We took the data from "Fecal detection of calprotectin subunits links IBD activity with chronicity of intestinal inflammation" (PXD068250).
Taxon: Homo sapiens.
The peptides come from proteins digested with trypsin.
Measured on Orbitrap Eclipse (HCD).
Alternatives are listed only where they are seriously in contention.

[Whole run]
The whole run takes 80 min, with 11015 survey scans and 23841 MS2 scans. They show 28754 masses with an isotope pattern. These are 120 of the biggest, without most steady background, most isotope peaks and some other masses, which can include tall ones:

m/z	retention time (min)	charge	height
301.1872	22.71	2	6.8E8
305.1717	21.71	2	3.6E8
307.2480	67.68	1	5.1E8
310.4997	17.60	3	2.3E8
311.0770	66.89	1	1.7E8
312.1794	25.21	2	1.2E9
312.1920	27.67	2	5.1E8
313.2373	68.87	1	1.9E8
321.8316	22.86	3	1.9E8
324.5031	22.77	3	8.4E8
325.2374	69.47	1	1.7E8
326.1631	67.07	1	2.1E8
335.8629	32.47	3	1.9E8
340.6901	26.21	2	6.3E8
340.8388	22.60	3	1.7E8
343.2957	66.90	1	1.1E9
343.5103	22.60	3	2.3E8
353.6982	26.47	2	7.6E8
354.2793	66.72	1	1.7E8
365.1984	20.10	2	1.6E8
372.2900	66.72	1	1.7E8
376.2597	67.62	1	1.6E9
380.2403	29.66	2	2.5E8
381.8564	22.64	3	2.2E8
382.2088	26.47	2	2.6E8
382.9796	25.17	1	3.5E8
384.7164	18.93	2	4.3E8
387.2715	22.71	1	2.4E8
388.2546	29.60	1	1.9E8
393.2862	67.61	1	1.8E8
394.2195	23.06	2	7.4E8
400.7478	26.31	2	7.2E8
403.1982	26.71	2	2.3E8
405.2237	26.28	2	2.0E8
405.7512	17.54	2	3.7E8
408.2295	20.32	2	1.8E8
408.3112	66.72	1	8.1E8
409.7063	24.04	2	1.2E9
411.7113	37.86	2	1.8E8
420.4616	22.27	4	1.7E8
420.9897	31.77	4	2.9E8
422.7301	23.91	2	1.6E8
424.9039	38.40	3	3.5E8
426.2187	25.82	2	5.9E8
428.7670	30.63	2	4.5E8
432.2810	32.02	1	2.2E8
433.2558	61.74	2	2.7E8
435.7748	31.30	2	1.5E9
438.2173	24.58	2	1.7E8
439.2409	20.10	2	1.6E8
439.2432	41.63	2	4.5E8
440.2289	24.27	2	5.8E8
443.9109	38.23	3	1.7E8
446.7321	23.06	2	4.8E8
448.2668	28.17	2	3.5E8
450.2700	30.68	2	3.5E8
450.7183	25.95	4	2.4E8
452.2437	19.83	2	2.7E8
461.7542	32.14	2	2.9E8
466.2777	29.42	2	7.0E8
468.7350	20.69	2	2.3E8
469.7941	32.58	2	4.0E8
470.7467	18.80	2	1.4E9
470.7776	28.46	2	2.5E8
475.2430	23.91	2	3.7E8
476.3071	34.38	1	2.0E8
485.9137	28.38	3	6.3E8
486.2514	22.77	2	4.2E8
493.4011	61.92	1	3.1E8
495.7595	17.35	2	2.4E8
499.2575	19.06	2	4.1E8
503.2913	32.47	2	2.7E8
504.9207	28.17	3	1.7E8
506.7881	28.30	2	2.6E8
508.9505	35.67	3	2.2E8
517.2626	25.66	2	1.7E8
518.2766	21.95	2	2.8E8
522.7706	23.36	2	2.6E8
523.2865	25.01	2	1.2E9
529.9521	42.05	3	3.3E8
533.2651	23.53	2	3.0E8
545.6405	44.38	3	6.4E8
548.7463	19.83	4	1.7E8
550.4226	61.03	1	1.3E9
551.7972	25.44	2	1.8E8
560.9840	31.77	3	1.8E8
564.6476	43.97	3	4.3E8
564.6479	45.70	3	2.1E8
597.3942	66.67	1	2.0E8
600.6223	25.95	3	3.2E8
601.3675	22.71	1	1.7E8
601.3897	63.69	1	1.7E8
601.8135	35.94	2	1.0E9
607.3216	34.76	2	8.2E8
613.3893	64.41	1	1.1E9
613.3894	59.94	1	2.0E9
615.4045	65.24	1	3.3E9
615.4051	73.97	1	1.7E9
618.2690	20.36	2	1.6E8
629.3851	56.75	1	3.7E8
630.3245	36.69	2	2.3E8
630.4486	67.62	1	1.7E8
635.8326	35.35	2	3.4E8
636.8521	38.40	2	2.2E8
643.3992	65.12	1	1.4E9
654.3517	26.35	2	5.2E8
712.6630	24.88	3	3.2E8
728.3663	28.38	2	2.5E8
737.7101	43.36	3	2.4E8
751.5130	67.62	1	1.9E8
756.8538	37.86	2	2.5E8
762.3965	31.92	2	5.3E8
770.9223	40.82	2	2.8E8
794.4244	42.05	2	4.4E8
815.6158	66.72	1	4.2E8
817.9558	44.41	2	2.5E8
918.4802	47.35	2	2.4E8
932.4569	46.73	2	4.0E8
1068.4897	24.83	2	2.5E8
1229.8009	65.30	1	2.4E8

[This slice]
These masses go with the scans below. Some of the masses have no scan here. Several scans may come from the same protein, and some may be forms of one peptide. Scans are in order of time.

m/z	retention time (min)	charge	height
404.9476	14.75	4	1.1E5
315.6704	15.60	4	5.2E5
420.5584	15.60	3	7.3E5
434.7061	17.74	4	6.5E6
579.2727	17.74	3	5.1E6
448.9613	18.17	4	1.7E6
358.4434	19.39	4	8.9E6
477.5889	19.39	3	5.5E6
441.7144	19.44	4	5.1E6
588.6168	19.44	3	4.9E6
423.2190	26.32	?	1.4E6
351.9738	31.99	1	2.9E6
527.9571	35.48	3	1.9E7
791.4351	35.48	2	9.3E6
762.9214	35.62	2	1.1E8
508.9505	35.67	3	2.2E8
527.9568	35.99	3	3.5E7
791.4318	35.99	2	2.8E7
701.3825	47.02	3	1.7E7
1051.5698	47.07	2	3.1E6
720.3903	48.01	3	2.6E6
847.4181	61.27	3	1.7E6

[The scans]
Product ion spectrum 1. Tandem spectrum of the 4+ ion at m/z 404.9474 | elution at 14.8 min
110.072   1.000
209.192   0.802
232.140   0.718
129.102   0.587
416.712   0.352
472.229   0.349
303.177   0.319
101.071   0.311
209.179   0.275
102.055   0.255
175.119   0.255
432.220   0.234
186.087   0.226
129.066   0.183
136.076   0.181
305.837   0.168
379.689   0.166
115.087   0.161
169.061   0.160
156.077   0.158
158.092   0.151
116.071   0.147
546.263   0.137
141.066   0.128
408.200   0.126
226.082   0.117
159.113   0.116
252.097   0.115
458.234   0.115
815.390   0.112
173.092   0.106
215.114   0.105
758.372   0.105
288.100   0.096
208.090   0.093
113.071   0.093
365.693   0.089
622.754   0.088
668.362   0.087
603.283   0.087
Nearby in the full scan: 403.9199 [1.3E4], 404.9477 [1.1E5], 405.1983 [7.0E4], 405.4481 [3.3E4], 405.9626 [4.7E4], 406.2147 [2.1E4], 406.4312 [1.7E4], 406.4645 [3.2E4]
Fragment ions: 175.119 -> y1, 232.140 -> y2, 303.177 -> y3, 432.220 -> y4, 546.263 -> y5, 603.283 -> y6, 186.087 -> b2, 758.372 -> b8, 379.689 -> b8^2, 815.390 -> b9, 408.200 -> b9^2, 472.229 -> b10^2, 169.061 -> b2-17, 226.082 -> b3-17, 158.092 -> a2, 215.114 -> a3, 129.066 -> AG internal, 101.071 -> imm. Q, 102.055 -> imm. E, 110.072 -> imm. H
Assignment: GQGVHHAAGQAGNEAGR
Match probability: 99%

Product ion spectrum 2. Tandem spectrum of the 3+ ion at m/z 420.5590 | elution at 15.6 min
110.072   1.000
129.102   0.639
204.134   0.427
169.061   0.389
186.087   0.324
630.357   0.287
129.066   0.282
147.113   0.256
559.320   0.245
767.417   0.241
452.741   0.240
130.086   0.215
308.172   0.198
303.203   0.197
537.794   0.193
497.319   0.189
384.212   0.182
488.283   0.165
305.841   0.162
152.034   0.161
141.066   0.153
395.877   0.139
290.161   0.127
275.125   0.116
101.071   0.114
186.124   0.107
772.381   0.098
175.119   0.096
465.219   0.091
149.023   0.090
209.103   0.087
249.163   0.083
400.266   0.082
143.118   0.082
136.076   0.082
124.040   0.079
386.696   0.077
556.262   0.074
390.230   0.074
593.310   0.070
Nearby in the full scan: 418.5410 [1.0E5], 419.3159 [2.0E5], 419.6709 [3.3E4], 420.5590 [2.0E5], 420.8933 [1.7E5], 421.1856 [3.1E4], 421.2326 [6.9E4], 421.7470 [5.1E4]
Fragment ions: 147.113 -> y1, 204.134 -> y2, 303.203 -> y3, 488.283 -> y5, 559.320 -> y6, 630.357 -> y7, 767.417 -> y8, 384.212 -> y8^2, 452.741 -> y9^2, 537.794 -> y11^2, 186.087 -> b2, 772.381 -> b8, 386.696 -> b8^2, 129.102 -> y1-18, 130.086 -> y1-17, 186.124 -> y2-18, 593.310 -> y12-17^2, 169.061 -> b2-17, 129.066 -> AG internal, 209.103 -> HA internal, 275.125 -> HH internal, 308.172 -> GIH internal, 101.071 -> imm. Q, 110.072 -> imm. H
Assignment: GQGIHHAAGQVGK
Match probability: 99%

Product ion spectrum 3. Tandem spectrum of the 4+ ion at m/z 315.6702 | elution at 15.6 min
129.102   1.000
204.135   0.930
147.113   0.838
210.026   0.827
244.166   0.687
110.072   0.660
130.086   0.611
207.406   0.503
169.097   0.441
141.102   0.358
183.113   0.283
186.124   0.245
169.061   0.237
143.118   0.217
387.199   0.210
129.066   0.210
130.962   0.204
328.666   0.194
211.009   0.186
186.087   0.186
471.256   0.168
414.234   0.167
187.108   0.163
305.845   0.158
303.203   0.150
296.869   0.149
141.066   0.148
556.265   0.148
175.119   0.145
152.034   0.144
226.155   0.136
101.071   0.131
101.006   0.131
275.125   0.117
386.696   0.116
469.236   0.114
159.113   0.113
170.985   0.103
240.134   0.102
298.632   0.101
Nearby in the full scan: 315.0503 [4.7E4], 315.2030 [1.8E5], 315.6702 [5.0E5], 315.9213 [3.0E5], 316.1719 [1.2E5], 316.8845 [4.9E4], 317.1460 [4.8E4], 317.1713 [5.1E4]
Same neutral mass as scan 2, in a different charge state and at about the same time. Recurring here: that scan's b2, b8^2, y1, y2 and y3.
Fragment ions: 147.113 -> y1, 204.135 -> y2, 303.203 -> y3, 186.087 -> b2, 386.696 -> b8^2, 129.102 -> y1-18, 130.086 -> y1-17, 186.124 -> y2-18, 187.108 -> y2-17, 414.234 -> y4-17, 471.256 -> y5-17, 169.061 -> b2-17, 101.071 -> imm. Q, 110.072 -> imm. H
Assignment: GQGIHHAAGQVGK
Match probability: 90%

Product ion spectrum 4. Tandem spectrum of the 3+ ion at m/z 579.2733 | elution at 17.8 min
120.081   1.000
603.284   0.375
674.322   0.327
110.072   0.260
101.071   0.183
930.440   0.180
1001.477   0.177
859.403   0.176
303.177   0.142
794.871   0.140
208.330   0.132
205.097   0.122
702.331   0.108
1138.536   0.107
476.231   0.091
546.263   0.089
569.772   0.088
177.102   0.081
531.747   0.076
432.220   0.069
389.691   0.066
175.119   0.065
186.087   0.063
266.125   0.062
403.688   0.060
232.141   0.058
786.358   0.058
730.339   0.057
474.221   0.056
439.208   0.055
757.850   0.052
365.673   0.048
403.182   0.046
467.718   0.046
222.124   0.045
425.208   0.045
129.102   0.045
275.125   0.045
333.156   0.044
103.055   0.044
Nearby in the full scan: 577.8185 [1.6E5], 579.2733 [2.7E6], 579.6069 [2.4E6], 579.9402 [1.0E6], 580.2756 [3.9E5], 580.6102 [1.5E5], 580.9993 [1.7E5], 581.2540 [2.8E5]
Fragment ions: 175.119 -> y1, 232.141 -> y2, 303.177 -> y3, 432.220 -> y4, 546.263 -> y5, 603.284 -> y6, 674.322 -> y7, 859.403 -> y9, 930.440 -> y10, 1001.477 -> y11, 1138.536 -> y12, 569.772 -> y12^2, 702.331 -> y15^2, 794.871 -> y17^2, 205.097 -> b2, 333.156 -> b3, 403.688 -> b8^2, 439.208 -> b9^2, 467.718 -> b10^2, 531.747 -> b11^2, 757.850 -> y16-17^2, 786.358 -> y17-17^2, 177.102 -> a2, 186.087 -> GQ internal, 266.125 -> GAH internal, 275.125 -> HH internal, 403.182 -> GAHH internal, 101.071 -> imm. Q, 110.072 -> imm. H, 120.081 -> imm. F
Assignment: FGQGAHHAAGQAGNEAGR
Match probability: 99%

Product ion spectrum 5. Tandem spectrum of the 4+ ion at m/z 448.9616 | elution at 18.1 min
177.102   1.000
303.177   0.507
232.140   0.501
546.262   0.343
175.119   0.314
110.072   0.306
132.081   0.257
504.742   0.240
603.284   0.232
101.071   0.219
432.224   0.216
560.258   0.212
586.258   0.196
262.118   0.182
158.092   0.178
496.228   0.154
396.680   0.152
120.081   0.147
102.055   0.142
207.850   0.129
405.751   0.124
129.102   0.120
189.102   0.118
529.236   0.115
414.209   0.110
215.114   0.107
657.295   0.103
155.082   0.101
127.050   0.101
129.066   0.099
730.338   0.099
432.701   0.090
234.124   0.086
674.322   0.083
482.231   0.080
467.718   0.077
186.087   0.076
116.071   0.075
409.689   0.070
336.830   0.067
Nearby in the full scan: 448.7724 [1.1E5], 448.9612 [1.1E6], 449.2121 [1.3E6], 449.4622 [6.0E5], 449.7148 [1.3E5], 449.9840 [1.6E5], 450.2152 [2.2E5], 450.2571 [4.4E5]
Against scan 4, this peptide measures about 57.02 Da heavier. The peaks in common include that scan's y1, y2, y3, y4, y5, y6 and y7. Moved by the same mass, divided by the ion's charge: scan 4's b2 to 262.118, b9^2 to 467.718, b10^2 to 496.228, b11^2 to 560.258.
Fragment ions: 175.119 -> y1, 232.140 -> y2, 303.177 -> y3, 432.224 -> y4, 546.262 -> y5, 603.284 -> y6, 674.322 -> y7, 262.118 -> b2, 396.680 -> b7^2, 467.718 -> b9^2, 496.228 -> b10^2, 560.258 -> b11^2, 158.092 -> y1-17, 215.114 -> y2-17, 414.209 -> y4-18, 529.236 -> y5-17, 586.258 -> y6-17, 657.295 -> y7-17, 177.102 -> a1, 234.124 -> a2, 129.066 -> GA internal, 186.087 -> GQ internal, 101.071 -> imm. Q, 102.055 -> imm. E, 110.072 -> imm. H, 120.081 -> imm. F
Assignment: (cam)-FGQGAHHAAGQAGNEAGR
Match probability: 75%
Runners-up: another sequence or form, probability 25%

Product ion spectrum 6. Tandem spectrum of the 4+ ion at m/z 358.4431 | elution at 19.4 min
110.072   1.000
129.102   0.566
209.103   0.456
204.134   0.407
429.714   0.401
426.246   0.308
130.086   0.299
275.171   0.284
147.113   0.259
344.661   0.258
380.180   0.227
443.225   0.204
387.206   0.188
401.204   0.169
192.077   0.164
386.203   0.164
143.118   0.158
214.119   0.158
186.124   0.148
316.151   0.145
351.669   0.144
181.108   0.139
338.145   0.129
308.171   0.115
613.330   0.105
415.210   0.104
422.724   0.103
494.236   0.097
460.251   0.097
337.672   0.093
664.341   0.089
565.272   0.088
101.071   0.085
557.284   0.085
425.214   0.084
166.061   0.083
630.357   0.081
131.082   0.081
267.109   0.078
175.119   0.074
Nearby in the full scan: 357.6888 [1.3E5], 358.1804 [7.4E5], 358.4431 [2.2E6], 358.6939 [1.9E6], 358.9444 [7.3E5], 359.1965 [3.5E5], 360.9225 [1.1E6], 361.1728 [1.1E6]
Fragment ions: 147.113 -> y1, 204.134 -> y2, 275.171 -> y3, 460.251 -> y5, 630.357 -> y7, 308.171 -> b3, 664.341 -> b6, 401.204 -> b7^2, 429.714 -> b8^2, 386.203 -> b11^3, 129.102 -> y1-18, 130.086 -> y1-17, 186.124 -> y2-18, 443.225 -> y5-17, 613.330 -> y7-17, 143.118 -> a2, 181.108 -> AH-28 internal, 209.103 -> AH internal, 267.109 -> HE internal, 338.145 -> AHE internal, 494.236 -> HEIN internal, 101.071 -> imm. Q, 110.072 -> imm. H
Assignment: VAHEINHGIGQAGK
Match probability: 99%

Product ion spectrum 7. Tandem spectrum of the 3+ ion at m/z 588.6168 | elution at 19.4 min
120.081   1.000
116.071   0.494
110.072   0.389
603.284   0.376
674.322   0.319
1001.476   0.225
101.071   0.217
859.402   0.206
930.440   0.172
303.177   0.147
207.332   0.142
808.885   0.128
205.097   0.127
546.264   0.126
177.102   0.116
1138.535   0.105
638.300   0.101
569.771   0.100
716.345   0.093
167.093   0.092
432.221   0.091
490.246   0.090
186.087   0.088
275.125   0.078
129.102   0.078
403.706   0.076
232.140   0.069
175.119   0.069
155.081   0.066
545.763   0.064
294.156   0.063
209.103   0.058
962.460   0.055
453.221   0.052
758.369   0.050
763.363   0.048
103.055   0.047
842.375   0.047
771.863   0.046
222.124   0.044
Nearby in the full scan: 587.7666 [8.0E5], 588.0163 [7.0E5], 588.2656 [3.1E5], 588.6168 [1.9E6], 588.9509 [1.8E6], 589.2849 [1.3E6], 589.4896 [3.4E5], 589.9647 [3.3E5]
Relative to scan 1, the neutral mass is about 147.07 Da heavier. Recurring here: scan 1's y1, y2, y3, y4, y5 and y6. Shifted by that mass, divided by the ion's charge: that scan's b8^2 to 453.221 (b9^2 here), b9 to 962.460 (b10 here), b10^2 to 545.763 (b11^2 here).
Fragment ions: 175.119 -> y1, 232.140 -> y2, 303.177 -> y3, 432.221 -> y4, 546.264 -> y5, 603.284 -> y6, 674.322 -> y7, 859.402 -> y9, 930.440 -> y10, 1001.476 -> y11, 1138.535 -> y12, 569.771 -> y12^2, 638.300 -> y13^2, 716.345 -> y15^2, 808.885 -> y17^2, 205.097 -> b2, 763.363 -> b7, 453.221 -> b9^2, 962.460 -> b10, 545.763 -> b11^2, 842.375 -> y9-17, 771.863 -> y16-17^2, 177.102 -> a2, 186.087 -> GQ internal, 209.103 -> HA internal, 275.125 -> HH internal, 294.156 -> GVH internal, 101.071 -> imm. Q, 110.072 -> imm. H, 120.081 -> imm. F
Assignment: FGQGVHHAAGQAGNEAGR
Match probability: 99%

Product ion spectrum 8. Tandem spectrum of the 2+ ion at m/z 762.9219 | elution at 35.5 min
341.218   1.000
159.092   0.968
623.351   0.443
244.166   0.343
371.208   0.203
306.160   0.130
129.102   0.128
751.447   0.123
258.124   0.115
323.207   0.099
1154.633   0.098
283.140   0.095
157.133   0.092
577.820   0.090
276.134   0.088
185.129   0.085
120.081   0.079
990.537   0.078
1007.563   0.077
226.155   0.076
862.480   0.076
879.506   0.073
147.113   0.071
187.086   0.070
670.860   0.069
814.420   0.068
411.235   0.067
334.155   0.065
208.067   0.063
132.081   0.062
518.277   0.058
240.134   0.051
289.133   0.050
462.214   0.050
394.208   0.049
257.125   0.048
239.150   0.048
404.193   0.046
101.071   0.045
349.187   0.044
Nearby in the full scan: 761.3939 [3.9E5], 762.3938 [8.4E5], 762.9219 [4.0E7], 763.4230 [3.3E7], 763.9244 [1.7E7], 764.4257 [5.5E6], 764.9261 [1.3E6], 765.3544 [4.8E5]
Fragment ions: 147.113 -> y1, 244.166 -> y2, 341.218 -> y3, 623.351 -> y6, 751.447 -> y7, 879.506 -> y8, 1007.563 -> y9, 1154.633 -> y10, 577.820 -> y10^2, 670.860 -> y11^2, 185.129 -> b2, 371.208 -> b3, 518.277 -> b4, 129.102 -> y1-18, 226.155 -> y2-18, 323.207 -> y3-18, 862.480 -> y8-17, 990.537 -> y9-17, 157.133 -> a2, 257.125 -> QQ internal, 258.124 -> AW internal, 276.134 -> FQ internal, 283.140 -> PGQ internal, 306.160 -> WF-28 internal, 334.155 -> WF internal, 404.193 -> FQQ internal, 411.235 -> QKPG internal, 462.214 -> WFQ internal, 101.071 -> imm. Q, 120.081 -> imm. F, 159.092 -> imm. W
Assignment: LAWFQQKPGQPPK
Match probability: 99%

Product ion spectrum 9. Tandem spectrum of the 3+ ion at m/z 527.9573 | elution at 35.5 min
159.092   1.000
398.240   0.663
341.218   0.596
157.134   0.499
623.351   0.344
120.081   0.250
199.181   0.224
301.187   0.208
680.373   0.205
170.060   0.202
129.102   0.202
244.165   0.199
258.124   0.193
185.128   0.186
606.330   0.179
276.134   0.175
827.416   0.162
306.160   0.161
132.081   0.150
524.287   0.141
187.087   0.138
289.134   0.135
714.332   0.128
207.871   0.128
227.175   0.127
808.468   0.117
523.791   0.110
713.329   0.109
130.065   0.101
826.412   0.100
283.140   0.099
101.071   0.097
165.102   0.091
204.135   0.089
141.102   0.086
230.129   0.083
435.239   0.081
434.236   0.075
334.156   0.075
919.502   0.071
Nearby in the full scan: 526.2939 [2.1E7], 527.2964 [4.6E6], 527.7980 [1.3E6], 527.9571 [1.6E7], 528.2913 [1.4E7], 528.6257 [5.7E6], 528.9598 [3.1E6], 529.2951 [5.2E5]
Relative to scan 8, this peptide measures about 57.02 Da heavier. Recurring here: scan 8's b2, y2, y3 and y6. Moved by the same mass, divided by the ion's charge: that scan's y7 to 808.468, y10^2 to 606.330.
Fragment ions: 244.165 -> y2, 341.218 -> y3, 623.351 -> y6, 808.468 -> y7, 606.330 -> y10^2, 185.128 -> b2, 129.102 -> y1-18, 919.502 -> y8-17, 524.287 -> y9-17^2, 157.134 -> a2, 230.129 -> AW-28 internal, 258.124 -> AW internal, 276.134 -> FQ internal, 283.140 -> PGQ internal, 306.160 -> WF-28 internal, 334.156 -> WF internal, 101.071 -> imm. Q, 120.081 -> imm. F, 159.092 -> imm. W
Assignment: LAWFQQK(cam)PGQPPK
Match probability: 50%
Runners-up: LAWFQQKPGQPPK(cam), probability 20%; another sequence or form, probability 30%
The site of the modification is ambiguous.

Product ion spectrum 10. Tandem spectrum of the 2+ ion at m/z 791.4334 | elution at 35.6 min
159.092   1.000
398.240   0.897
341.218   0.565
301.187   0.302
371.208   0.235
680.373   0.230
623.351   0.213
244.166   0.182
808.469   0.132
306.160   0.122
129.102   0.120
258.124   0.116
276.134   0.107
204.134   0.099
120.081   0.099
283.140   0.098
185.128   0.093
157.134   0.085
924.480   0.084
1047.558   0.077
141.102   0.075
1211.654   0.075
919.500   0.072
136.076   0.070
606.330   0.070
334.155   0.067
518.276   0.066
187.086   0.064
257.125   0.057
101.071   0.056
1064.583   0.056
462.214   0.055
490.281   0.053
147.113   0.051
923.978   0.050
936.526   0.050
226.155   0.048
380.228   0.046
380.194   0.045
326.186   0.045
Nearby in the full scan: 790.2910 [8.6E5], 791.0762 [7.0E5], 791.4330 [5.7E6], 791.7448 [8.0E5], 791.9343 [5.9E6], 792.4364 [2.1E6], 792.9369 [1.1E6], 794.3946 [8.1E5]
Relative to scan 8, this peptide measures about 57.02 Da heavier. The peaks in common include scan 8's b2, b3, b4, y1, y2, y3 and y6. Moved by the same mass, divided by the ion's charge: scan 8's y7 to 808.469, y8 to 936.526, y9 to 1064.583, y10 to 1211.654, y10^2 to 606.330.
Fragment ions: 147.113 -> y1, 244.166 -> y2, 341.218 -> y3, 623.351 -> y6, 808.469 -> y7, 936.526 -> y8, 1064.583 -> y9, 1211.654 -> y10, 606.330 -> y10^2, 185.128 -> b2, 371.208 -> b3, 518.276 -> b4, 129.102 -> y1-18, 226.155 -> y2-18, 919.500 -> y8-17, 1047.558 -> y9-17, 157.134 -> a2, 490.281 -> a4, 257.125 -> QQ internal, 258.124 -> AW internal, 276.134 -> FQ internal, 283.140 -> PGQ internal, 306.160 -> WF-28 internal, 334.155 -> WF internal, 380.194 -> PGQP internal, 462.214 -> WFQ internal, 101.071 -> imm. Q, 120.081 -> imm. F, 159.092 -> imm. W
Assignment: LAWFQQK(cam)PGQPPK
Match probability: 60%
Runners-up: another sequence or form, probability 40%

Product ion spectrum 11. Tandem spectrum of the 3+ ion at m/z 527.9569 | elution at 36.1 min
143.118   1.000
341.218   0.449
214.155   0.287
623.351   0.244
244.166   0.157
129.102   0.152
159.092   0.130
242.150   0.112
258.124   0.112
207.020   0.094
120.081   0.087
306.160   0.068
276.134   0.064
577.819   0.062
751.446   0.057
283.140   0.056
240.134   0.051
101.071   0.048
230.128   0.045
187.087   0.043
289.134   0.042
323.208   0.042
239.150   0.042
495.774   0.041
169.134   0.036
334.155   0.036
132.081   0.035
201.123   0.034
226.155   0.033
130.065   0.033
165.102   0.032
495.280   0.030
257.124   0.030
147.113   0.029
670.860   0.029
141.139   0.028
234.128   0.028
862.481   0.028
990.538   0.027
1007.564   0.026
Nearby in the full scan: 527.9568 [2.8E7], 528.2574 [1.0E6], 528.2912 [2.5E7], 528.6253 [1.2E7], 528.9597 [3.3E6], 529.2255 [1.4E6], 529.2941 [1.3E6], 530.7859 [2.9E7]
Compared with scan 8, the neutral mass is about 57.02 Da heavier. Shared peaks include scan 8's y1, y2, y3, y6, y7, y9, y10^2 and y11^2. Shifted by that mass: that scan's b2 to 242.150.
Fragment ions: 147.113 -> y1, 244.166 -> y2, 341.218 -> y3, 623.351 -> y6, 751.446 -> y7, 1007.564 -> y9, 577.819 -> y10^2, 670.860 -> y11^2, 242.150 -> b2, 129.102 -> y1-18, 226.155 -> y2-18, 323.208 -> y3-18, 862.481 -> y8-17, 990.538 -> y9-17, 495.774 -> y9-17^2, 143.118 -> a1, 214.155 -> a2, 230.128 -> AW-28 internal, 257.124 -> QQ internal, 258.124 -> AW internal, 276.134 -> FQ internal, 283.140 -> PGQ internal, 306.160 -> WF-28 internal, 334.155 -> WF internal, 101.071 -> imm. Q, 120.081 -> imm. F, 159.092 -> imm. W
Assignment: (cam)-LAWFQQKPGQPPK
Match probability: 70%
Runners-up: another sequence or form, probability 30%

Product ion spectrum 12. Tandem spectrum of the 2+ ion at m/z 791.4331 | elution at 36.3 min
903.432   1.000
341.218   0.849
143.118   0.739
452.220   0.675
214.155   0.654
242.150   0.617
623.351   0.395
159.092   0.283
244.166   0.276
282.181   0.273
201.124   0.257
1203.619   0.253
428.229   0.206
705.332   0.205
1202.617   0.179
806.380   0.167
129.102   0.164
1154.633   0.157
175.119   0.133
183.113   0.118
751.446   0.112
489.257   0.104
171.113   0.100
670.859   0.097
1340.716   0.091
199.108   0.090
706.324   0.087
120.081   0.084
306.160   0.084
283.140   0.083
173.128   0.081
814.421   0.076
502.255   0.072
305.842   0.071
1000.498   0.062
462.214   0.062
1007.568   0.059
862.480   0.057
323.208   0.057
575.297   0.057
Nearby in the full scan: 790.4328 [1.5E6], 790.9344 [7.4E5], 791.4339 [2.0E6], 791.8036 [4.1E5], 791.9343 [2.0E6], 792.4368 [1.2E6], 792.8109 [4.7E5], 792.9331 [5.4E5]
Compared with scan 8, the neutral mass is about 57.02 Da heavier. Shared peaks include that scan's y2, y3, y6, y7, y9, y10 and y11^2. Shifted by that mass: that scan's b2 to 242.150, b3 to 428.229, b4 to 575.297.
Fragment ions: 244.166 -> y2, 341.218 -> y3, 623.351 -> y6, 751.446 -> y7, 1007.568 -> y9, 1154.633 -> y10, 1340.716 -> y11, 670.859 -> y11^2, 171.113 -> b1, 242.150 -> b2, 428.229 -> b3, 575.297 -> b4, 129.102 -> y1-18, 323.208 -> y3-18, 862.480 -> y8-17, 143.118 -> a1, 214.155 -> a2, 283.140 -> PGQ internal, 462.214 -> WFQ internal, 120.081 -> imm. F, 159.092 -> imm. W
Assignment: (cam)-LAWFQQKPGQPPK
Match probability: 85%
Runners-up: another sequence or form, probability 15%

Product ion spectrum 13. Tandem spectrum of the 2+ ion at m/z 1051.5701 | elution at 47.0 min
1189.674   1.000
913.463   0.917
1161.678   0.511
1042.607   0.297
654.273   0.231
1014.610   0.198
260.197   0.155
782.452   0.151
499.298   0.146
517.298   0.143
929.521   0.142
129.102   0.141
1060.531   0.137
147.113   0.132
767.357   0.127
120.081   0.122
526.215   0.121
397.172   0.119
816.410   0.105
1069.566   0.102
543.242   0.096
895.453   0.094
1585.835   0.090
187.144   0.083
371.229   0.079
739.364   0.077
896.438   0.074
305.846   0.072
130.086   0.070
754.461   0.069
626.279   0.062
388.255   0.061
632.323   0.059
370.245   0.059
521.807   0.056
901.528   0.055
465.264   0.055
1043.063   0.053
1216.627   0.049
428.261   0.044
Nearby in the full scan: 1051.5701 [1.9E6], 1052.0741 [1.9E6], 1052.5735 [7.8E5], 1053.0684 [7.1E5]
Fragment ions: 147.113 -> y1, 260.197 -> y2, 388.255 -> y3, 517.298 -> y4, 632.323 -> y5, 816.410 -> y7, 913.463 -> y8, 1060.531 -> y9, 428.261 -> b4, 499.298 -> b5, 782.452 -> b8, 929.521 -> b9, 465.264 -> b9^2, 1042.607 -> b10, 521.807 -> b10^2, 1189.674 -> b11, 1585.835 -> b15, 129.102 -> y1-18, 130.086 -> y1-17, 370.245 -> y3-18, 371.229 -> y3-17, 895.453 -> y8-18, 896.438 -> y8-17, 754.461 -> a8, 901.528 -> a9, 1014.610 -> a10, 1161.678 -> a11, 1043.063 -> prec-17^2, 397.172 -> PPSD internal, 526.215 -> PPSDE internal, 654.273 -> PPSDEQ internal, 120.081 -> imm. F
Assignment: RTVAAPSVFIFPPSDEQLK
Match probability: 99%

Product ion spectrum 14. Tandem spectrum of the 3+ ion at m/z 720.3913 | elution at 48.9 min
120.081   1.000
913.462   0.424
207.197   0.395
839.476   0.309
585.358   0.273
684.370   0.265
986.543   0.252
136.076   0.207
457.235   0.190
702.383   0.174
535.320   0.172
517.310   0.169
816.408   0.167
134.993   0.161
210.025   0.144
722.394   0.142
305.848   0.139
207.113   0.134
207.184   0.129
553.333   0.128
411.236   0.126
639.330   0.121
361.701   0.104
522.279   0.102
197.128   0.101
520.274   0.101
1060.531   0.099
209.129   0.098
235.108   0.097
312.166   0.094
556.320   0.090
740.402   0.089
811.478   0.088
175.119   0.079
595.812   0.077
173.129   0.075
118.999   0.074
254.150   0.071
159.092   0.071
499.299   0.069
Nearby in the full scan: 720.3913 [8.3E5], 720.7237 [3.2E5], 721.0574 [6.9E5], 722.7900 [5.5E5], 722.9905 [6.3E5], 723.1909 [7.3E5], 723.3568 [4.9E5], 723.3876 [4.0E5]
Fragment ions: -
Assignment: not identified

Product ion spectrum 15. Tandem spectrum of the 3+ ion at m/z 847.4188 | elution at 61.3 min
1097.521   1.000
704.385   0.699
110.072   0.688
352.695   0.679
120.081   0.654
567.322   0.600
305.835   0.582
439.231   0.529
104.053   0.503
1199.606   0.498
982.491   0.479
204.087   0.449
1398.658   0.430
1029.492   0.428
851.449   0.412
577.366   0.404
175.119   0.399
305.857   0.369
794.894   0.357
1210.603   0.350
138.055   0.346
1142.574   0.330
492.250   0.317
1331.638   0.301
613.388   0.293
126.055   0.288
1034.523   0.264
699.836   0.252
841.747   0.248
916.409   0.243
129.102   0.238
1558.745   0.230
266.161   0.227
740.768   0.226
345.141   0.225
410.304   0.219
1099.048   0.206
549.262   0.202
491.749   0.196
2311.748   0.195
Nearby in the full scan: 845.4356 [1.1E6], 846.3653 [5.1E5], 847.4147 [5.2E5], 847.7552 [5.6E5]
Fragment ions: 175.119 -> y1, 439.231 -> y3, 567.322 -> y4, 704.385 -> y5, 352.695 -> y5^2, 851.449 -> y6, 982.491 -> y7, 491.749 -> y7^2, 1097.521 -> y8, 549.262 -> y8^2, 1210.603 -> y9, 1398.658 -> y11, 699.836 -> y11^2, 1034.523 -> y17^2, 345.141 -> b3, 916.409 -> b8, 1029.492 -> b9, 1142.574 -> b10, 1199.606 -> b11, 1558.745 -> b14, 841.747 -> prec-17^3, 266.161 -> HK internal, 104.053 -> imm. M, 110.072 -> imm. H, 120.081 -> imm. F
Assignment: (ac)-SNTQAERSIIGMIDMFHKYTR
Match probability: 99%

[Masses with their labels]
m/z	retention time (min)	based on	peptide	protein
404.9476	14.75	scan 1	GQGVHHAAGQAGNEAGR	SBSN
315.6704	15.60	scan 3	GQGIHHAAGQVGK	SBSN
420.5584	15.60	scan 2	GQGIHHAAGQVGK	SBSN
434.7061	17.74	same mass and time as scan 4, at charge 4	FGQGAHHAAGQAGNEAGR	SBSN
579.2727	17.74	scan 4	FGQGAHHAAGQAGNEAGR	SBSN
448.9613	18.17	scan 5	(cam)-FGQGAHHAAGQAGNEAGR (uncertain)	SBSN, if the peptide is right
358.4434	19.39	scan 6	VAHEINHGIGQAGK	SBSN
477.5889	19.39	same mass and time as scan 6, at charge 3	VAHEINHGIGQAGK	SBSN
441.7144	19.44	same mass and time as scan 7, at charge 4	FGQGVHHAAGQAGNEAGR	SBSN
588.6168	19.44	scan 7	FGQGVHHAAGQAGNEAGR	SBSN
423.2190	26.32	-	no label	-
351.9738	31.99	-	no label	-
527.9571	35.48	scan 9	LAWFQQK(cam)PGQPPK (uncertain)	-
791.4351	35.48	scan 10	LAWFQQK(cam)PGQPPK (uncertain)	-
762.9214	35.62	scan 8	LAWFQQKPGQPPK	-
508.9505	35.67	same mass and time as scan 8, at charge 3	LAWFQQKPGQPPK	-
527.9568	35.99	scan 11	(cam)-LAWFQQKPGQPPK (uncertain)	-
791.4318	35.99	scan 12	(cam)-LAWFQQKPGQPPK	-
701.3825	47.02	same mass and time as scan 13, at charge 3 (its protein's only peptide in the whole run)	RTVAAPSVFIFPPSDEQLK	IGKC (rests on one peptide)
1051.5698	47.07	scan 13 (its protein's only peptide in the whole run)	RTVAAPSVFIFPPSDEQLK	IGKC (rests on one peptide)
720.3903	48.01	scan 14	no label	-
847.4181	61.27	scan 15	(ac)-SNTQAERSIIGMIDMFHKYTR	S100A7

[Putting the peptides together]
- Scans 1, 2, 3, 4, 6 and 7: 5 peptides of Suprabasin (SBSN, Q6UWP8). These scans cover residues 97-110, 170-187, 225-237 and 242-259 of its 590 residues. Scan 5 may belong here too.